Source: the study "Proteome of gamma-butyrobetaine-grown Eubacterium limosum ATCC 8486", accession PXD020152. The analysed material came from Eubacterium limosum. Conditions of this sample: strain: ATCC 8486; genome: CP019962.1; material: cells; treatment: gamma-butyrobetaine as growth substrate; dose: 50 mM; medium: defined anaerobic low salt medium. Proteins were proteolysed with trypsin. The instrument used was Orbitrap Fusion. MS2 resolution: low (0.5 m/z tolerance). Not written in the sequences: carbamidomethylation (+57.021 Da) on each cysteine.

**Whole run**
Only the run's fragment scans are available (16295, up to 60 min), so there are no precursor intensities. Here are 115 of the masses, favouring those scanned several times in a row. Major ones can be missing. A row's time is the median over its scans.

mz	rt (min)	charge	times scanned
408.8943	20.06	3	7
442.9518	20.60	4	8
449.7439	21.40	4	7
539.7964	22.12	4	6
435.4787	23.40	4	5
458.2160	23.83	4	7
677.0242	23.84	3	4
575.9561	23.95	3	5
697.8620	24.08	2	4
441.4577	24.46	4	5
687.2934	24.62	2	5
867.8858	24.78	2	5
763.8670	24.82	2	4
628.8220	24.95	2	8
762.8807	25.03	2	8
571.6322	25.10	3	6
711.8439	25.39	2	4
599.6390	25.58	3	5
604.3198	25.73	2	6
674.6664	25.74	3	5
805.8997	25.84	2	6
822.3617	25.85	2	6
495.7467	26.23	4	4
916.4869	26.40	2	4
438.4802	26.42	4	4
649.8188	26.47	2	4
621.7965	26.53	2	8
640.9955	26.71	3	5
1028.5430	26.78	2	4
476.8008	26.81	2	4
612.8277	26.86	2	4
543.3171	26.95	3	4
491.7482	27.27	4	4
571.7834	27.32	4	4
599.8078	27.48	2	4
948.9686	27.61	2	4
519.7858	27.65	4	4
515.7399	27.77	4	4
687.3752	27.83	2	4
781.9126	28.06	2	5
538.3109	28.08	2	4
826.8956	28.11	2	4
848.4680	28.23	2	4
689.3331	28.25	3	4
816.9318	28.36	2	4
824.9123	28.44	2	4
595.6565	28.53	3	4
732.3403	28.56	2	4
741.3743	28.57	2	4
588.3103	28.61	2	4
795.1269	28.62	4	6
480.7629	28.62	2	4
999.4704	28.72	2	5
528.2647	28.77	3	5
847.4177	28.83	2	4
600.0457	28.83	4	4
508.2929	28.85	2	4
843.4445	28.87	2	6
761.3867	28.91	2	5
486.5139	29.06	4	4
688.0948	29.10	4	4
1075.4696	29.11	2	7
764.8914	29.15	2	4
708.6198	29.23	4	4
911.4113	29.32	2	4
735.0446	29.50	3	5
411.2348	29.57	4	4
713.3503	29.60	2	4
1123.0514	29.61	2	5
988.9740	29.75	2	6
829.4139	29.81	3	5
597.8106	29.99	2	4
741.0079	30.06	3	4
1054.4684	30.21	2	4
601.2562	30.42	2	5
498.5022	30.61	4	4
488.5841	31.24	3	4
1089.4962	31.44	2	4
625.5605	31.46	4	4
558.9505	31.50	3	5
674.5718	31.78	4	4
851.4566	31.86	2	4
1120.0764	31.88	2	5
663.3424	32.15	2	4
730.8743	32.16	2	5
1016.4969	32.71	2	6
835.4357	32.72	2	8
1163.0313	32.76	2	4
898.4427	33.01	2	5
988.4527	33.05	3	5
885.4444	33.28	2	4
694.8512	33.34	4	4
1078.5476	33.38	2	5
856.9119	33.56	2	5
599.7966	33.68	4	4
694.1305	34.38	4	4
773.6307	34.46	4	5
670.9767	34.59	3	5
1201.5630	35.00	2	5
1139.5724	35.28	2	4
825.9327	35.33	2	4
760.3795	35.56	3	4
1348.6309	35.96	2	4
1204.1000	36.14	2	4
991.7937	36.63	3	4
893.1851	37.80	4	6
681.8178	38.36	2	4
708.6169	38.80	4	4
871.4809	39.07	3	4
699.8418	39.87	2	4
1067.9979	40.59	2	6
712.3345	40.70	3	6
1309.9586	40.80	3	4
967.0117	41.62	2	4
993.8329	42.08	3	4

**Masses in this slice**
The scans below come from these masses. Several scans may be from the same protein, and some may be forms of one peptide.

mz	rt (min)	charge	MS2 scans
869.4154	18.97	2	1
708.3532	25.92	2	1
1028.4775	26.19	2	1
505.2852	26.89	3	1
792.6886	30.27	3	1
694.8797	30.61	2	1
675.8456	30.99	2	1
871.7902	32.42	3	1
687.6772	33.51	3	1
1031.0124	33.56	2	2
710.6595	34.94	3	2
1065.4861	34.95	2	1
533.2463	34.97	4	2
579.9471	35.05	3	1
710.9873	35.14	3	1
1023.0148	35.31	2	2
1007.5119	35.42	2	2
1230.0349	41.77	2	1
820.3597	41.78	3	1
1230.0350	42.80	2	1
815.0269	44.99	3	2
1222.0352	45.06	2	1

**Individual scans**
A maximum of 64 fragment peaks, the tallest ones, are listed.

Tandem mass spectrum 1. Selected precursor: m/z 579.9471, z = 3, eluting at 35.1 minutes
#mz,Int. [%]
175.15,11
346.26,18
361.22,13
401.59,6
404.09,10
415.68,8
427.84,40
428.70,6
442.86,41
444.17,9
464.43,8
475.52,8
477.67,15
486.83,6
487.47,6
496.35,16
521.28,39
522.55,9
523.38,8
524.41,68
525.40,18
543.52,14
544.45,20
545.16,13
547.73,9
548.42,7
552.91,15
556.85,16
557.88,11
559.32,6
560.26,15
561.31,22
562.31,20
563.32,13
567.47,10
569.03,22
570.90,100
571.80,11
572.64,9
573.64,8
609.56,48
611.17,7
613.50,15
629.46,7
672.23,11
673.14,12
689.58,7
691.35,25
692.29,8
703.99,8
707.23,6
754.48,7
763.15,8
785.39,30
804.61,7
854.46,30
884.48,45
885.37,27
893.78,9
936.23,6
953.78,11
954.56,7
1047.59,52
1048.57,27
Annotated peaks:
b9^2 524.41
b9 1047.59
b11^2 609.56
b8 884.48
b8^2 442.86
y7^2 427.84
y4 521.28
b7 785.39
y7 854.46
b9 13C 1048.57
b8 13C 885.37
y6 691.35
y5-NH3 561.31
y6^2 346.26
y5-H2O 560.26
y8^2 477.67
y3 361.22
b6 672.23
y1 175.15
b4 444.17
y6 13C 692.29
b12^2 689.58
b5 559.32
Likeliest peptide: WADADIIVYIGCGER
Estimated confidence: near certain

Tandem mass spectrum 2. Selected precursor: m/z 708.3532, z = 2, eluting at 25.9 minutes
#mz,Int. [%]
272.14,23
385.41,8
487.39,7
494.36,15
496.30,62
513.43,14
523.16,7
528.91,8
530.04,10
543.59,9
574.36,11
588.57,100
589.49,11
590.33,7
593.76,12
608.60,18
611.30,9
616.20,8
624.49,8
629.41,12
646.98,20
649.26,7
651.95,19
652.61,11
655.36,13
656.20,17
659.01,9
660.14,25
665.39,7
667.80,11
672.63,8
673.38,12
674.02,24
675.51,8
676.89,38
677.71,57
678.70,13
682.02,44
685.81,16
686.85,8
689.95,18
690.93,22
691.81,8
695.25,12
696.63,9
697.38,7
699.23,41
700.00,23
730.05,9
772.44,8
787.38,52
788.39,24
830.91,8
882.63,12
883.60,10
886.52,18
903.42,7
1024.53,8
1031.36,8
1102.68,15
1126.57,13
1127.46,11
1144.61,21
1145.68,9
Annotated peaks:
y4-NH3 496.30
y6 787.38
prec-H2O^2 699.23
y6 13C 788.39
y2 272.14
b10 1144.61
y7 886.52
y10^2 608.60
y9 1102.68
y4 513.43
b10-H2O 1126.57
y5-H2O 655.36
b6 629.41
y5 673.38
b10-H2O 13C 1127.46
b10 13C 1145.68
b6-H2O 611.30
y3 385.41
b9 1031.36
b8 903.42
Likeliest peptide: EALSEVNCQLPR
Estimated confidence: near certain

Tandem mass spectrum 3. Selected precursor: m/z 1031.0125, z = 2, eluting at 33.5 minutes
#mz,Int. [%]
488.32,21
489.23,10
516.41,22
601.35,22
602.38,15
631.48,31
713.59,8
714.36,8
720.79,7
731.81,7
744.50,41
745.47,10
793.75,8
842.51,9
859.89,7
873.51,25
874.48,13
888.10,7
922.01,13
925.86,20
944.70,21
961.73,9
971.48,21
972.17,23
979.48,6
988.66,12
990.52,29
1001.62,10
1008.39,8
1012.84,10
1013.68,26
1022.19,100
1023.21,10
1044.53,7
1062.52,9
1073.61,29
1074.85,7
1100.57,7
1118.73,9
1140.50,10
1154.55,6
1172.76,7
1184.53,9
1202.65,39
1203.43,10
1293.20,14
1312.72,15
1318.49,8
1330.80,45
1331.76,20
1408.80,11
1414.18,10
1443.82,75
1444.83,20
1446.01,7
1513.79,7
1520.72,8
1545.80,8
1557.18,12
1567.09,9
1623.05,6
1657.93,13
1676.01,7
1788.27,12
Annotated peaks:
prec-H2O^2 1022.19
y12 1443.82
y11 1330.80
y6 744.50
y10 1202.65
y5 631.48
y9 1073.61
y7 873.51
y4 516.41
b5-NH3 601.35
b4-NH3 488.32
b8-NH3 971.48
y8 944.70
y12 13C 1444.83
y11 13C 1331.76
y11-H2O 1312.72
y7 13C 874.48
b8 988.66
y6 13C 745.47
b7-NH3 842.51
b13 1545.80
b6-NH3 714.36
b9-NH3 1100.57
Likeliest peptide: QTM(+15.99)QILQEEAELDEIVR
Estimated confidence: near certain

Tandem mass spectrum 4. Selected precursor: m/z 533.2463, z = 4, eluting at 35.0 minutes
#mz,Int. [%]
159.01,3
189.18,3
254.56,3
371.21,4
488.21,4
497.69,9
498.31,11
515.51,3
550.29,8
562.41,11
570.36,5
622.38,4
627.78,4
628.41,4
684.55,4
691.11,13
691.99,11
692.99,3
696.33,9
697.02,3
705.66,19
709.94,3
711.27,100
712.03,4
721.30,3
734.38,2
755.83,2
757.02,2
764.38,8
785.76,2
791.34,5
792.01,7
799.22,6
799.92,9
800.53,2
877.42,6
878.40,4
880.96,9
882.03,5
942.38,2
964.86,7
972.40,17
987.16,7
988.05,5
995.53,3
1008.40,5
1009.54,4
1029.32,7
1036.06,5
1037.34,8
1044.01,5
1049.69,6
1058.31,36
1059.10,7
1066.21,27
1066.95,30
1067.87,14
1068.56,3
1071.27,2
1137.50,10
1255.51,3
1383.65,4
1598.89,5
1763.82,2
Annotated peaks:
y9^2 570.36
y11 1383.65
Likeliest peptide: GNEMTDVLMEFPELHDPR
Estimated confidence: toss-up

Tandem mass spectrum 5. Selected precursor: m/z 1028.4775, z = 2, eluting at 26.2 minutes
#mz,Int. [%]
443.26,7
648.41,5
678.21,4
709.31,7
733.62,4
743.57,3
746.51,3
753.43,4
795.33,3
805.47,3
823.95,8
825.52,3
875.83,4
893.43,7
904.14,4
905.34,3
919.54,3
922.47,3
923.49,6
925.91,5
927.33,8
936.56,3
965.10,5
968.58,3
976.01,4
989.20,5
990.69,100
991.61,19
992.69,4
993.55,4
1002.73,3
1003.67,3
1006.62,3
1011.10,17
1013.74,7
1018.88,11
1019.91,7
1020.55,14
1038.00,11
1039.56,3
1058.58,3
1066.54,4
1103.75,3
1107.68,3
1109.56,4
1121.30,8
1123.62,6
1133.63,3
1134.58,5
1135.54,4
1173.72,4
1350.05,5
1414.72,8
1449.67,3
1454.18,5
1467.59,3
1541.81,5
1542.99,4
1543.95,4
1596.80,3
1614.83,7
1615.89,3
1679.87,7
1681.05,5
Annotated peaks: nothing assigned
Likeliest peptide: unidentified

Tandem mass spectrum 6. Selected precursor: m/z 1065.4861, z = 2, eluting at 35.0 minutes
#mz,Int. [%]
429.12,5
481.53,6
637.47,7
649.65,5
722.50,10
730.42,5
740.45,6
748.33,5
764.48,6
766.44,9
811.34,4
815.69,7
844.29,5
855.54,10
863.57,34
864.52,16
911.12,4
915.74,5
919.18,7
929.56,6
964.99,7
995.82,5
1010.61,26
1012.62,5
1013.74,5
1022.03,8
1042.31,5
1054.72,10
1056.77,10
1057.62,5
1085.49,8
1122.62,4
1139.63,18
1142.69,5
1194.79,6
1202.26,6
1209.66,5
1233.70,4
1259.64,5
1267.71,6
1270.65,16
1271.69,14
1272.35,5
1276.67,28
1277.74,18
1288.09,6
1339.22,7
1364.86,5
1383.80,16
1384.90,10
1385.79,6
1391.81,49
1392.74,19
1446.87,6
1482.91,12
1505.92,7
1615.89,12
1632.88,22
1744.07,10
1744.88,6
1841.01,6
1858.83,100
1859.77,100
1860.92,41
Annotated peaks:
b16 13C 1859.77
b16 1858.83
y7 863.57
y8 1010.61
y9 1139.63
y10 1270.65
y7 13C 864.52
y11 1383.80
y10 13C 1271.69
y12 1482.91
prec-H2O^2 1056.77
y11 13C 1384.90
b15 1744.07
y6 766.44
y5 637.47
b16-H2O 1841.01
b11 1267.71
b15 13C 1744.88
y15^2 915.74
b7-NH3 730.42
y9-NH3 1122.62
Likeliest peptide: GNEMTDVLMEFPELHDPR
Estimated confidence: near certain

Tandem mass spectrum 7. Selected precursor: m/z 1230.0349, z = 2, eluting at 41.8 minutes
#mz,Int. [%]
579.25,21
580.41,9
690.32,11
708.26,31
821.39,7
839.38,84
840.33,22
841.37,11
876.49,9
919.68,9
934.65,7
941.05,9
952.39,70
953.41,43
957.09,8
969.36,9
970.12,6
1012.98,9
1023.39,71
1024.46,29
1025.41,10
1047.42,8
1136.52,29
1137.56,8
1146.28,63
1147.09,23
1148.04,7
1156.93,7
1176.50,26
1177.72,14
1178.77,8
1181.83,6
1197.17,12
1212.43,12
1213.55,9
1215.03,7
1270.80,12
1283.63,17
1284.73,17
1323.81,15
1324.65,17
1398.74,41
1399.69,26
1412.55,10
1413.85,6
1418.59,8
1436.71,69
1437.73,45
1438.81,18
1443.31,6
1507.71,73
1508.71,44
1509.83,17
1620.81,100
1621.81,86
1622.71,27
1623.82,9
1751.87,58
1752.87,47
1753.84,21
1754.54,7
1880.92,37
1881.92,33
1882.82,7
Annotated peaks:
b15 1620.81
b15 13C 1621.81
y8 839.38
b14 1507.71
y10 1023.39
y9 952.39
b13 1436.71
b16 1751.87
b16 13C 1752.87
b13 13C 1437.73
b14 13C 1508.71
y9 13C 953.41
b17 1880.92
b17 13C 1881.92
y7 708.26
y10 13C 1024.46
y11 1136.52
b11 1176.50
y8 13C 840.33
y6 579.25
y12 1283.63
y12 13C 1284.73
y7-H2O 690.32
y13 1412.55
y6 13C 580.41
b10 1047.42
y11 13C 1137.56
y8-H2O 821.39
Likeliest peptide: FPAIAAEM(+15.99)EAEFLALMEGSGDDE
Estimated confidence: very likely

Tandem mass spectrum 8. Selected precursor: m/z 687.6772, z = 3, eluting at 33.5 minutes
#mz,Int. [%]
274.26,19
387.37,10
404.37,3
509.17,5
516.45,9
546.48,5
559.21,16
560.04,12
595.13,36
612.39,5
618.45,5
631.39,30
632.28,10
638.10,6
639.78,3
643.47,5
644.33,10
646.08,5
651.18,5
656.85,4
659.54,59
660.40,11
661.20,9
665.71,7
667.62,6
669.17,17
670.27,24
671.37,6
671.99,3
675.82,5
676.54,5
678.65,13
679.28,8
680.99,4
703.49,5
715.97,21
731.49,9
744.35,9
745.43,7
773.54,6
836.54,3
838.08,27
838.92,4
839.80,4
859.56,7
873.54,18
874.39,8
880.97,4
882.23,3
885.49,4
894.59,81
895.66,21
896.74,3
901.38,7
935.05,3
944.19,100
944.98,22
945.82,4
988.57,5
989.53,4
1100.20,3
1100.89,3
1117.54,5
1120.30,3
Same neutral mass as scan 3, at another charge and at about the same time. Recurring here: scan 3's b8, y4, y5, y6 and y7.
Annotated peaks:
b16^2 944.19
b15^2 894.59
b11^2 659.54
b10^2 595.13
y5 631.39
b14^2 838.08
b12^2 715.97
y2 274.26
y7 873.54
b9^2 559.21
y5 13C 632.28
y3 387.37
y6 744.35
y4 516.45
b6 731.49
y7 13C 874.39
b7 859.56
b13^2 773.54
b5 618.45
b9 1117.54
b8 988.57
Likeliest peptide: QTM(+15.99)QILQEEAELDEIVR
Estimated confidence: near certain

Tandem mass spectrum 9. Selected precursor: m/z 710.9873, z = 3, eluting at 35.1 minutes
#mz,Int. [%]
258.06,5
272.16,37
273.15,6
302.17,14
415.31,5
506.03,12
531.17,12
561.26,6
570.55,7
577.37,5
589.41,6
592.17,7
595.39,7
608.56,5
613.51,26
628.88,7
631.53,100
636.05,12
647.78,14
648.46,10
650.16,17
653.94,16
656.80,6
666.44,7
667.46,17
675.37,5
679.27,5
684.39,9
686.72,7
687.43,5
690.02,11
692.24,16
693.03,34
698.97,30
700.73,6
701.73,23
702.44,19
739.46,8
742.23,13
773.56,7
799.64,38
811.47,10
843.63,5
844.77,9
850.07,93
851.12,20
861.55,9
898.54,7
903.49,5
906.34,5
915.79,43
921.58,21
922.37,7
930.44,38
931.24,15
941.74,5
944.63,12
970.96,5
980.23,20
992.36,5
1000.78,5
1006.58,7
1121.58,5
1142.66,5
Annotated peaks:
y14^2 850.07
y15^2 915.79
y13^2 799.64
b16^2 930.44
y2 272.16
b16-H2O^2 921.58
y16^2 980.23
y11^2 or y17^3 692.24
y16^3 653.94
b3 302.17
y12^2 742.23
y10^2 636.05
b8 861.55
y9^2 570.55
b9 992.36
Likeliest peptide: GN(+0.98)EMTDVLMEFPELHDPR
Estimated confidence: very likely

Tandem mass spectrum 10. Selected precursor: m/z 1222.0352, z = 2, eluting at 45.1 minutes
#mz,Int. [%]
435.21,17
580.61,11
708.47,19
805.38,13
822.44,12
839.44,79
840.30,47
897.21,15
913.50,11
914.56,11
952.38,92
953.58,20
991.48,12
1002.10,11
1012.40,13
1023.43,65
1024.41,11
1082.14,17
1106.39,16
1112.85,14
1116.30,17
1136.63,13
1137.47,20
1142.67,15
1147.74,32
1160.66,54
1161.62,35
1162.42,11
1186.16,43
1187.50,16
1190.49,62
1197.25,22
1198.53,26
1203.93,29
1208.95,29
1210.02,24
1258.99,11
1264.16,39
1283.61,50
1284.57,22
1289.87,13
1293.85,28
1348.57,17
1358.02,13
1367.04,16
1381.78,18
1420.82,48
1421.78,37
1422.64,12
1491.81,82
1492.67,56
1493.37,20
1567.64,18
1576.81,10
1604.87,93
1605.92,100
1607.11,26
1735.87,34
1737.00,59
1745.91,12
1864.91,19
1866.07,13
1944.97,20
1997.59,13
Compared with scan 7, the neutral mass is about 16.00 Da lighter. Recurring here: scan 7's y7, y8, y9, y10, y11 and y12. Moved by the same mass: scan 7's b11 to 1160.66, b13 to 1420.82, b14 to 1491.81, b15 to 1604.87, b16 to 1735.87.
Annotated peaks:
b15 13C 1605.92
b15 1604.87
y9 952.38
b14 1491.81
y8 839.44
y10 1023.43
b14 13C 1492.67
b11 1160.66
y12 1283.61
b13 1420.82
y8 13C 840.30
b13 13C 1421.78
b11 13C 1161.62
b16 1735.87
y12 13C 1284.57
y7 708.47
b17 1864.91
y4 435.21
b11-H2O 1142.67
b17 13C 1866.07
y11 1136.63
y10 13C 1024.41
Likeliest peptide: FPAIAAEMEAEFLALMEGSGDDE
Estimated confidence: very likely

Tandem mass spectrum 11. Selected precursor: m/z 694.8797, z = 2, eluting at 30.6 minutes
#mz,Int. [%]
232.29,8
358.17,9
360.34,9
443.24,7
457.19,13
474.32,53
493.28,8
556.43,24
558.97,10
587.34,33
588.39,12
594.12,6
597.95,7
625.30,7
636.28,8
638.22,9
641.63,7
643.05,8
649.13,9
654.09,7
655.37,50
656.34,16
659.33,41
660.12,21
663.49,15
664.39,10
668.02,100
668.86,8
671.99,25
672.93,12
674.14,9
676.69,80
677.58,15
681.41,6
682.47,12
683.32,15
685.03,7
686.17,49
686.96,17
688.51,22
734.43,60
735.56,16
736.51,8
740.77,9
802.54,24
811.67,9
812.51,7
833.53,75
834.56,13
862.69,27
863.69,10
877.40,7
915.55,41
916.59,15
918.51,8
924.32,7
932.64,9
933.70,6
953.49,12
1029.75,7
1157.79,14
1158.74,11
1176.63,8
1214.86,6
Annotated peaks:
y7 833.53
y6 734.43
y4 474.32
b6 655.37
prec-H2O^2 686.17
b8 915.55
y5 587.34
b5 556.43
b7 802.54
b6 13C 656.34
y6 13C 735.56
b8 13C 916.59
b10 1157.79
y7 13C 834.56
b4 457.19
y5 13C 588.39
b10 13C 1158.74
y8 932.64
y3 360.34
y10 1176.63
y2 232.29
b9 1029.75
b11 1214.86
y8 13C 933.70
Likeliest peptide: VLDEVVFINQGR
Estimated confidence: near certain

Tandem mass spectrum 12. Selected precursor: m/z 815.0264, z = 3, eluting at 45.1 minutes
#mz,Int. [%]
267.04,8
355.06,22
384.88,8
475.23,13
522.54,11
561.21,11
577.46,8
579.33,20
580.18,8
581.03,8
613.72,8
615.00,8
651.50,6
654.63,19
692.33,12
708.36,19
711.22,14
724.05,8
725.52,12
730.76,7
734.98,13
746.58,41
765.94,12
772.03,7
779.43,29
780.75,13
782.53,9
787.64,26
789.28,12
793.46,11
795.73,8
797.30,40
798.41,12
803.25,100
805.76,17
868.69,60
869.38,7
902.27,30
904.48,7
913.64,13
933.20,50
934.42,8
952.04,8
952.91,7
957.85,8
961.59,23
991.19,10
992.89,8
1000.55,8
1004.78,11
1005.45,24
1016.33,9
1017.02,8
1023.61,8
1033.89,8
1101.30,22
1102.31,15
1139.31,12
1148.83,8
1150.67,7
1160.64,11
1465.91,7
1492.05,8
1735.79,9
Same neutral mass as scan 10, at another charge and at about the same time. Shared peaks include scan 10's b11, b16, y7 and y10.
Annotated peaks:
b15^2 803.25
b16^2 868.69
b17^2 933.20
b14^2 746.58
b18^2 961.59
y6 579.33
b12^2 654.63
y7 708.36
b13^2 711.22
b19^2 1004.78
b11 1160.64
y6-H2O 561.21
b16 1735.79
b20^2 1033.89
b11^2 581.03
b22^2 1148.83
y10 1023.61
y6 13C 580.18
Likeliest peptide: FPAIAAEMEAEFLALMEGSGDDE
Estimated confidence: very likely

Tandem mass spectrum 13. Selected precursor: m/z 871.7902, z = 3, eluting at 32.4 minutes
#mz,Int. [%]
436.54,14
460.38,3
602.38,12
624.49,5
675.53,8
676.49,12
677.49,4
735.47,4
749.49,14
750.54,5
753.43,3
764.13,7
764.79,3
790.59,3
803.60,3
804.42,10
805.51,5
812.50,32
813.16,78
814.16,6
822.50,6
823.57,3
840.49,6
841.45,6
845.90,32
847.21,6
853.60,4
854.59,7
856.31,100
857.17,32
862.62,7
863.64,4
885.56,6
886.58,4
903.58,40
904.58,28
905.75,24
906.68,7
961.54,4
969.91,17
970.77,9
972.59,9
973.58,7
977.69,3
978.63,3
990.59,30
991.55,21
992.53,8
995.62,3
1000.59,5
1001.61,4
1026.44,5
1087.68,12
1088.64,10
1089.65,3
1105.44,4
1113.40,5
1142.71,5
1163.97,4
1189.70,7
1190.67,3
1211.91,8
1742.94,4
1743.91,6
Annotated peaks:
y17^2 856.31
b10 903.58
y16^2 812.50
b11 990.59
b10 13C 904.58
b11 13C 991.55
y20^2 or b21^2 969.91
y8^2 436.54
y10 or b12 1087.68
b7 676.49
b9 804.42
b11-H2O 972.59
y6 675.53
y8-NH3 854.59
b10-H2O 885.56
y9 1000.59
b9 13C 805.51
y23^2 1105.44
b7 13C 677.49
b19 1742.94
y8-H2O 853.60
y4 460.38
y16-H2O^2 803.60
Likeliest peptide: YGAISAIGAVSPPGGDISEPVSQATLR
Estimated confidence: very likely

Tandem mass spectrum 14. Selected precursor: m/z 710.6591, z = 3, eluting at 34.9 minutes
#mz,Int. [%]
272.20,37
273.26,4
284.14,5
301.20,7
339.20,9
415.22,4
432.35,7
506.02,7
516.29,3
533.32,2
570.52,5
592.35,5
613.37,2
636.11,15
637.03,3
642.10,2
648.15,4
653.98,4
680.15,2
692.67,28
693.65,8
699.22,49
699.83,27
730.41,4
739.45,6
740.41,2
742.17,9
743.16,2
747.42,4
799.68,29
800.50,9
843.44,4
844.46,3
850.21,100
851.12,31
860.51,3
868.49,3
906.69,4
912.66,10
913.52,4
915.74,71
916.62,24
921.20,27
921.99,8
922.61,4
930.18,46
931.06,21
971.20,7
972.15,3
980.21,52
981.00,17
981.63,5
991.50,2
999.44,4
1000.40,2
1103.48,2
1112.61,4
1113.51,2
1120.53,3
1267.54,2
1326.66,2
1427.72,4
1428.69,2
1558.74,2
Against scan 9, the neutral mass is about 0.98 Da lighter. The peaks in common include scan 9's y9^2, y10^2, y12^2, y13^2, y14^2, y15^2, y16^2 and y16^3.
Annotated peaks:
y14^2 850.21
y15^2 915.74
y16^2 980.21
b16^2 930.18
y2 272.20
y13^2 799.68
y11^2 692.67
b16-H2O^2 921.20
y10^2 636.11
y12^2 742.17
y8^2 506.02
y16-H2O^2 971.20
b3 301.20
b3-NH3 284.14
y9^2 570.52
b6 648.15
b4-NH3 415.22
b7-NH3 730.41
b8-NH3 843.44
y16^3 653.98
b5-NH3 516.29
b8 860.51
b10 1120.53
b5 533.32
b11 1267.54
b9 991.50
Likeliest peptide: GNEMTDVLMEFPELHDPR
Estimated confidence: near certain

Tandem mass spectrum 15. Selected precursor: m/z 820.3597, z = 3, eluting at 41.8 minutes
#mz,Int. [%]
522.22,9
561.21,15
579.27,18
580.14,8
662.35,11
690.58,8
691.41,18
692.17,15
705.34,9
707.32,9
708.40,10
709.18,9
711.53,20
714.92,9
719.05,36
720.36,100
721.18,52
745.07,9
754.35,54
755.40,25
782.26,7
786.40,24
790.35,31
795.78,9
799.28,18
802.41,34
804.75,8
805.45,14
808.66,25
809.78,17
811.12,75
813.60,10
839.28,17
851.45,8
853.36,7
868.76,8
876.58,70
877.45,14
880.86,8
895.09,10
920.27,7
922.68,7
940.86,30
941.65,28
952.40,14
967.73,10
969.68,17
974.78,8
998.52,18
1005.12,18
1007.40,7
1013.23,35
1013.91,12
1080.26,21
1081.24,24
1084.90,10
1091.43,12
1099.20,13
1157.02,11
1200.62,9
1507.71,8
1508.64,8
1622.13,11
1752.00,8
Same neutral mass as scan 7, at another charge and at about the same time. Recurring here: that scan's b14, b16, y6, y7, y8 and y9.
Annotated peaks:
b15^2 811.12
b16^2 876.58
b14^2 754.35
b13^2 719.05
b19^2 1013.23
b17^2 940.86
y6 579.27
y8 839.28
b18^2 969.68
y6-H2O 561.21
y9 952.40
b21^2 1099.20
b12^2 662.35
y7 708.40
y5 522.22
b14 13C 1508.64
b14 1507.71
b16 1752.00
y6 13C 580.14
Likeliest peptide: FPAIAAEM(+15.99)EAEFLALMEGSGDDE
Estimated confidence: toss-up

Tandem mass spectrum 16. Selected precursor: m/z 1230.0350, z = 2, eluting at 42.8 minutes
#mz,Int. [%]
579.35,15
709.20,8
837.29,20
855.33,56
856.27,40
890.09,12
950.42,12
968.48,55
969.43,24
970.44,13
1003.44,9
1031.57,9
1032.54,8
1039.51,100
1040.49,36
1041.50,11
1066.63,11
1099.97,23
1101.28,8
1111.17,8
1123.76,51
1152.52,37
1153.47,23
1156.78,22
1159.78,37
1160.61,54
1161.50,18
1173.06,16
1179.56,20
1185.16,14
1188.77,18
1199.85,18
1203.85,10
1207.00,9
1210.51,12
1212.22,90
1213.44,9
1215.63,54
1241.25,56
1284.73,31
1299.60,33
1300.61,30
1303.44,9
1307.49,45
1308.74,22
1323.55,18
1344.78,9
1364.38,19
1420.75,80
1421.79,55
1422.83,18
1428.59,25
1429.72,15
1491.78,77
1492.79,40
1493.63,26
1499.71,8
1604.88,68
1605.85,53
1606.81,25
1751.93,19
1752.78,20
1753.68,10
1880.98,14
The same precursor as scan 7. A modification may sit on another residue here, which would move the fragments between the two sites. Recurring here: that scan's b16, b17 and y6.
Annotated peaks:
y10 1039.51
b13 1420.75
b14 1491.78
b15 1604.88
y8 855.33
b13 13C 1421.79
y9 968.48
b11 1160.61
b15 13C 1605.85
b14 13C 1492.79
y11 1152.52
y10 13C 1040.49
y12 1299.60
y12 13C 1300.61
y13 1428.59
y9 13C 969.43
y11 13C 1153.47
b16 13C 1752.78
y8-H2O 837.29
b16 1751.93
b11 13C 1161.50
y13 13C 1429.72
y6 579.35
b17 1880.98
y9-H2O 950.42
b10 1031.57
y14 1499.71
Likeliest peptide: FPAIAAEMEAEFLALM(+15.99)EGSGDDE
Estimated confidence: very likely

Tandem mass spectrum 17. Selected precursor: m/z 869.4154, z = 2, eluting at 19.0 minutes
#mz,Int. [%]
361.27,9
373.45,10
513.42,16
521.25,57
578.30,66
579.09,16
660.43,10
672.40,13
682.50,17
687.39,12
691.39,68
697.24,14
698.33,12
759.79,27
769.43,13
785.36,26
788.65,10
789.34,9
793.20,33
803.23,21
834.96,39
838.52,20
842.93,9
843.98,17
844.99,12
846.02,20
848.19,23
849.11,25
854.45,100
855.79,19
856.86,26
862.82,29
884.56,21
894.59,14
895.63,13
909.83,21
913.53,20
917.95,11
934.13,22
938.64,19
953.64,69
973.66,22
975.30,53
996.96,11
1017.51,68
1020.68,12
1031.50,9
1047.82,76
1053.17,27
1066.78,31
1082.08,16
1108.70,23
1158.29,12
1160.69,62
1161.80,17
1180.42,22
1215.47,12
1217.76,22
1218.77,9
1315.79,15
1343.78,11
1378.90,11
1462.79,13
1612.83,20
Same neutral mass as scan 1, in a different charge state, but 16 min earlier. Shared peaks include that scan's b6, b7, b8, y3, y4, y6 and y7.
Annotated peaks:
y7 854.45
y8 953.64
y6 691.39
y5 578.30
b10 1160.69
y4 521.25
y9 1066.78
b7 785.36
b11 1217.76
b8 884.56
b10 13C 1161.80
y13-H2O 1462.79
b6 672.40
y3 361.27
b11 13C 1218.77
Likeliest peptide: WADADIIVYIGCGER
Estimated confidence: near certain

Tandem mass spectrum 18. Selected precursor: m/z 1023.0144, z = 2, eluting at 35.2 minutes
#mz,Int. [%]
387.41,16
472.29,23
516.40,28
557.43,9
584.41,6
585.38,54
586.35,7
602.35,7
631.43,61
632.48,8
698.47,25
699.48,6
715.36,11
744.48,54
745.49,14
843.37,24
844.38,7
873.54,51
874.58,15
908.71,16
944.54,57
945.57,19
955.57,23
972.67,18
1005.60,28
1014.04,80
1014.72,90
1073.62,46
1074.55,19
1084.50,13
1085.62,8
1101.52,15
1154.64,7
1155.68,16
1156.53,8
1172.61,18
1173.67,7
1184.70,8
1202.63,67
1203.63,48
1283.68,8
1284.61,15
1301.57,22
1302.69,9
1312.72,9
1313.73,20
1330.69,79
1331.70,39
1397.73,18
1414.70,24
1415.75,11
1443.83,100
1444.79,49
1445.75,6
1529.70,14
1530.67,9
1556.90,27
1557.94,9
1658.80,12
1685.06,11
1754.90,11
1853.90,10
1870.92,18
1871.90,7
Relative to scan 8, this peptide measures about 16.00 Da lighter. The peaks in common include scan 8's y3, y4, y5, y6 and y7. Shifted by that mass: that scan's b5 to 602.35, b6 to 715.36, b8 to 972.67, b9 to 1101.52.
Annotated peaks:
y12 1443.83
prec-H2O^2 1014.04
y11 1330.69
y10 1202.63
y5 631.43
y8 944.54
y6 744.48
b5-NH3 585.38
y7 873.54
y12 13C 1444.79
y10 13C 1203.63
y9 1073.62
y11 13C 1331.70
y4 516.40
y13 1556.90
b6-NH3 698.47
b7 or y14^2 843.37
b12 1414.70
b4-NH3 472.29
b8-NH3 955.57
b11 1301.57
y11-NH3 1313.73
y9 13C 1074.55
y8 13C 945.57
b10 1172.61
b12-NH3 1397.73
b16 1870.92
b8 972.67
y3 387.41
y15^2 908.71
b10-NH3 1155.68
b11-NH3 1284.61
b9 1101.52
y7 13C 874.58
y6 13C 745.49
b13 1529.70
b9-NH3 1084.50
b14 1658.80
b6 715.36
b15-NH3 1754.90
y14 1685.06
b12 13C 1415.75
b16-NH3 1853.90
b13 13C 1530.67
y13 13C 1557.94
y11-H2O 1312.72
b11 13C 1302.69
y10-H2O 1184.70
b11-H2O 1283.68
b10-NH3 13C 1156.53
y5 13C 632.48
b9-NH3 13C 1085.62
b16 13C 1871.90
b10 13C 1173.67
b10-H2O 1154.64
b5 602.35
b5-NH3 13C 586.35
b5-H2O 584.41
b6-NH3 13C 699.48
Likeliest peptide: QTMQILQEEAELDEIVR
Estimated confidence: near certain

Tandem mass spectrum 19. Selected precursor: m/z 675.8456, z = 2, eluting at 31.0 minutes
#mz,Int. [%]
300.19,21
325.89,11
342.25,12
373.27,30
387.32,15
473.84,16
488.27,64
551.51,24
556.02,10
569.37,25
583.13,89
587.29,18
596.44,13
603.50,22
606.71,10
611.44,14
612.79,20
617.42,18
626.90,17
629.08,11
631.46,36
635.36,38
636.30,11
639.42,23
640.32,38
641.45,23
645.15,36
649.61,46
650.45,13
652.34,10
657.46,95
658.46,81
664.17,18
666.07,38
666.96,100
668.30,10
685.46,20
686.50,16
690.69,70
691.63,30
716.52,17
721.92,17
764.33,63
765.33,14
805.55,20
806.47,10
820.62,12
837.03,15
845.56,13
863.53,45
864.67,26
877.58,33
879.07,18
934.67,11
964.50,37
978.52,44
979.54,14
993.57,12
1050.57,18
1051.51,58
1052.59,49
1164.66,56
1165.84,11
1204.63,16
Annotated peaks:
prec-H2O^2 666.96
y10^2 583.13
y4 488.27
y6 764.33
y9 1051.51
y10 1164.66
y9 13C 1052.59
b8 863.53
b9 978.52
y5 635.36
y8 964.50
y7 877.58
y3 373.27
b8 13C 864.67
b6-H2O 569.37
b3 300.19
b6 587.29
b7 716.52
b11 1204.63
b4 387.32
y6 13C 765.33
b9 13C 979.54
b8-H2O 845.56
y5 13C 636.30
y10 13C 1165.84
Likeliest peptide: SVISSLEFDPEK
Estimated confidence: near certain

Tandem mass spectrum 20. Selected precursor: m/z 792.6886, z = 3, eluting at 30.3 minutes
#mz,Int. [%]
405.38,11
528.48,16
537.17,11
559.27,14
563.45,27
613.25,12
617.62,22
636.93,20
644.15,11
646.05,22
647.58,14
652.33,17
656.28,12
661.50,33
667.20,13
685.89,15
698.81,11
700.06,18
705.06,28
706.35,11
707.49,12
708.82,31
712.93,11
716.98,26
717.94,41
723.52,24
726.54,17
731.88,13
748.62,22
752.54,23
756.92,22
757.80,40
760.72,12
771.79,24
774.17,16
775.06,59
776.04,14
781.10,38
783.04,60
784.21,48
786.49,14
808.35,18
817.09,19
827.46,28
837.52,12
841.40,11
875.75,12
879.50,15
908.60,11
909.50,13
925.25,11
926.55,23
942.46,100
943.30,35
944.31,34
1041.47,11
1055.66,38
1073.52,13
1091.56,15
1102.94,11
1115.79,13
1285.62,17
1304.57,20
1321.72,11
Annotated peaks:
y8 942.46
b12^2 717.94
y9 1055.66
y8 13C 943.30
b11^2 661.50
y7 827.46
y5 563.45
y12^2 716.98
y13^2 752.54
b14-H2O^2 817.09
y6 726.54
y11 1285.62
y9^2 528.48
b9 1091.56
b6 786.49
b9-H2O 1073.52
b11 1321.72
Likeliest peptide: EDYLHQSAFDDIDTYSSLEK
Estimated confidence: near certain

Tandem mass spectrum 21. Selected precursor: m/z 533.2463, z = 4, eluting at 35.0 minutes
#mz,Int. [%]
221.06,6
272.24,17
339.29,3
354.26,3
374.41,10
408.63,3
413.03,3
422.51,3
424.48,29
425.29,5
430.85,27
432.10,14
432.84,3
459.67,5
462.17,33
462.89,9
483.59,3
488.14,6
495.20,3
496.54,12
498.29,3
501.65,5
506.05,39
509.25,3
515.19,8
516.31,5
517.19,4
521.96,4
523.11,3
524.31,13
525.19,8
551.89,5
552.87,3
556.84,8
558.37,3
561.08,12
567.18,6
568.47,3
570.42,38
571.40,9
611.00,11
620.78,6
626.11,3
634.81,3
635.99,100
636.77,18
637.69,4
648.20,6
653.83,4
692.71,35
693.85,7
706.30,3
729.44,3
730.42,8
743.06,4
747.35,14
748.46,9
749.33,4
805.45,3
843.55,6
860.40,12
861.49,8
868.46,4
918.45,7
The same neutral mass as scan 14, in a different charge state and at about the same time. The peaks in common include scan 14's b6, b8, y2, y8^2, y9^2, y10^2 and y11^2.
Annotated peaks:
y10^2 635.99
y8^2 506.05
y9^2 570.42
y11^2 692.71
y11^3 462.17
y10^3 424.48
b8^2 430.85
y2 272.24
b7 747.35
y4 524.31
b8 860.40
b9^2 496.54
b10^2 or y14-H2O^3 561.08
y15^3 611.00
b8 13C 861.49
b5-H2O 515.19
b6 648.20
Likeliest peptide: GNEMTDVLMEFPELHDPR
Estimated confidence: near certain

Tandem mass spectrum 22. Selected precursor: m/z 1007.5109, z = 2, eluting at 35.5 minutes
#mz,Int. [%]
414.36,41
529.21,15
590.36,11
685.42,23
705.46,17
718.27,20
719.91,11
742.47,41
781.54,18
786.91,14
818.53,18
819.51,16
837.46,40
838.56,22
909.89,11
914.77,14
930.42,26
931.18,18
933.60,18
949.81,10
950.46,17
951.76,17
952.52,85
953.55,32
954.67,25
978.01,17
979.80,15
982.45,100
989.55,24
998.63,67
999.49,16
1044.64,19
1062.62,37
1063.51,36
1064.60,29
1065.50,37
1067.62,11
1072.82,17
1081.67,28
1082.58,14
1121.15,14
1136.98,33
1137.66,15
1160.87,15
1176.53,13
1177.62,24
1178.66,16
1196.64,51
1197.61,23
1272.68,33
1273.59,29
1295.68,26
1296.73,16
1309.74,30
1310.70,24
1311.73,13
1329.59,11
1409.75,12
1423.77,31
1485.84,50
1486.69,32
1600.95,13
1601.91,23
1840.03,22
Annotated peaks:
y10 952.52
prec-H2O^2 998.63
y12 1196.64
b14 1485.84
y8 742.47
y4 414.36
b9 1062.62
b11 1272.68
b14 13C 1486.69
y10 13C 953.55
y13 1309.74
b11 13C 1273.59
y11 1081.67
y13 13C 1310.70
y7 685.42
y12 13C 1197.61
b18 1840.03
b9-H2O 1044.64
b7 818.53
b8 933.60
b6 705.46
y5 529.21
y11 13C 1082.58
y17^2 914.77
b15 1600.95
b12 1329.59
Likeliest peptide: DAELYLLDEPIGGVDPAAR
Estimated confidence: near certain

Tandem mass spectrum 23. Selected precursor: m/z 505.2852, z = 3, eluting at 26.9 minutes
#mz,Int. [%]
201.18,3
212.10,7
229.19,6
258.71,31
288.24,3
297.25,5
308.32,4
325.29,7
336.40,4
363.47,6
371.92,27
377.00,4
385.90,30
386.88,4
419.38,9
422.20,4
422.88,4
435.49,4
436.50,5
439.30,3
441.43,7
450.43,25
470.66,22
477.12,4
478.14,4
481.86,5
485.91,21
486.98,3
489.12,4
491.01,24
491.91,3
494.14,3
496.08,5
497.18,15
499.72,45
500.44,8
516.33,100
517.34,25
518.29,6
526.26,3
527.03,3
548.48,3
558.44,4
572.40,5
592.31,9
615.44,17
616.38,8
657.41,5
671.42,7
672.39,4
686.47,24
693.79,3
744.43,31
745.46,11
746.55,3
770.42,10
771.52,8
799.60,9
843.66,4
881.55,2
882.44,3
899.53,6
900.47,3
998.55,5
Annotated peaks:
y4 516.33
y6 744.43
y4^2 258.71
b7^2 385.90
b8^2 450.43
y4 13C 517.34
b9-H2O^2 491.01
y5 615.44
y6 13C 745.46
b7 770.42
y3 419.38
y5 13C 616.38
b6 671.42
b8 899.53
a2 229.19
b9 998.55
b5 558.44
b6^2 336.40
b6 13C 672.39
b10^2 548.48
b8 13C 900.47
y2 288.24
b8-H2O 881.55
Likeliest peptide: KKDGEIVEVPMLR
Estimated confidence: near certain

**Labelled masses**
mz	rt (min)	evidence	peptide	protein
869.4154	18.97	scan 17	WADADIIVYIGCGER	atpA
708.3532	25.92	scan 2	EALSEVNCQLPR	ABC transporter ATP-binding protein (A0ABT5UQG0)
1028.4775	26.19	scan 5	no label	-
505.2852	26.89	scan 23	KKDGEIVEVPMLR	atpA
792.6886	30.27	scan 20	EDYLHQSAFDDIDTYSSLEK	atpA
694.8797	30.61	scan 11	VLDEVVFINQGR	ABC transporter ATP-binding protein (A0ABT5UQG0)
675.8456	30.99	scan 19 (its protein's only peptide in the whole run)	SVISSLEFDPEK	Ribosomal RNA small subunit methyltransferase E (A0ABT5UTD0) (rests on one peptide)
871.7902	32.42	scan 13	YGAISAIGAVSPPGGDISEPVSQATLR	atpA
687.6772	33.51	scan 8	QTM(+15.99)QILQEEAELDEIVR	atpA
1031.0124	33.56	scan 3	QTM(+15.99)QILQEEAELDEIVR	atpA
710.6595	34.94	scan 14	GNEMTDVLMEFPELHDPR	atpA
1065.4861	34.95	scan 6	GNEMTDVLMEFPELHDPR	atpA
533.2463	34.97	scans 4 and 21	GNEMTDVLMEFPELHDPR	atpA
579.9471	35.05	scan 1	WADADIIVYIGCGER	atpA
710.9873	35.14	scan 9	GN(+0.98)EMTDVLMEFPELHDPR	atpA
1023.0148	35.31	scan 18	QTMQILQEEAELDEIVR	atpA
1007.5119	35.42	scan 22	DAELYLLDEPIGGVDPAAR	ABC transporter ATP-binding protein (A0ABT5UQG0)
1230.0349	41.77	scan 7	FPAIAAEM(+15.99)EAEFLALMEGSGDDE	atpA
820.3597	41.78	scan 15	FPAIAAEM(+15.99)EAEFLALMEGSGDDE (uncertain)	atpA, if the peptide is right
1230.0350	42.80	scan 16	FPAIAAEMEAEFLALM(+15.99)EGSGDDE	atpA
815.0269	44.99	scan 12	FPAIAAEMEAEFLALMEGSGDDE	atpA
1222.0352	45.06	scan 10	FPAIAAEMEAEFLALMEGSGDDE	atpA

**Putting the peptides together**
- Scans 1, 3, 6, 7, 8, 9, 10, 12, 13, 14, 16, 17, 18, 20, 21 and 23: 7 peptides of V-type ATP synthase alpha chain (atpA, A0AAC9W591). These scans cover residues 178-190, 249-281, 382-408, 460-476, 499-518 and 570-592 of its 592 residues. Scans 4 and 15 may belong here too.
- Scans 2, 11 and 22: 3 peptides of ABC transporter ATP-binding protein (PTZ04_10310, A0ABT5UQG0). These scans cover residues 18-29, 145-163 and 193-204 of its 232 residues.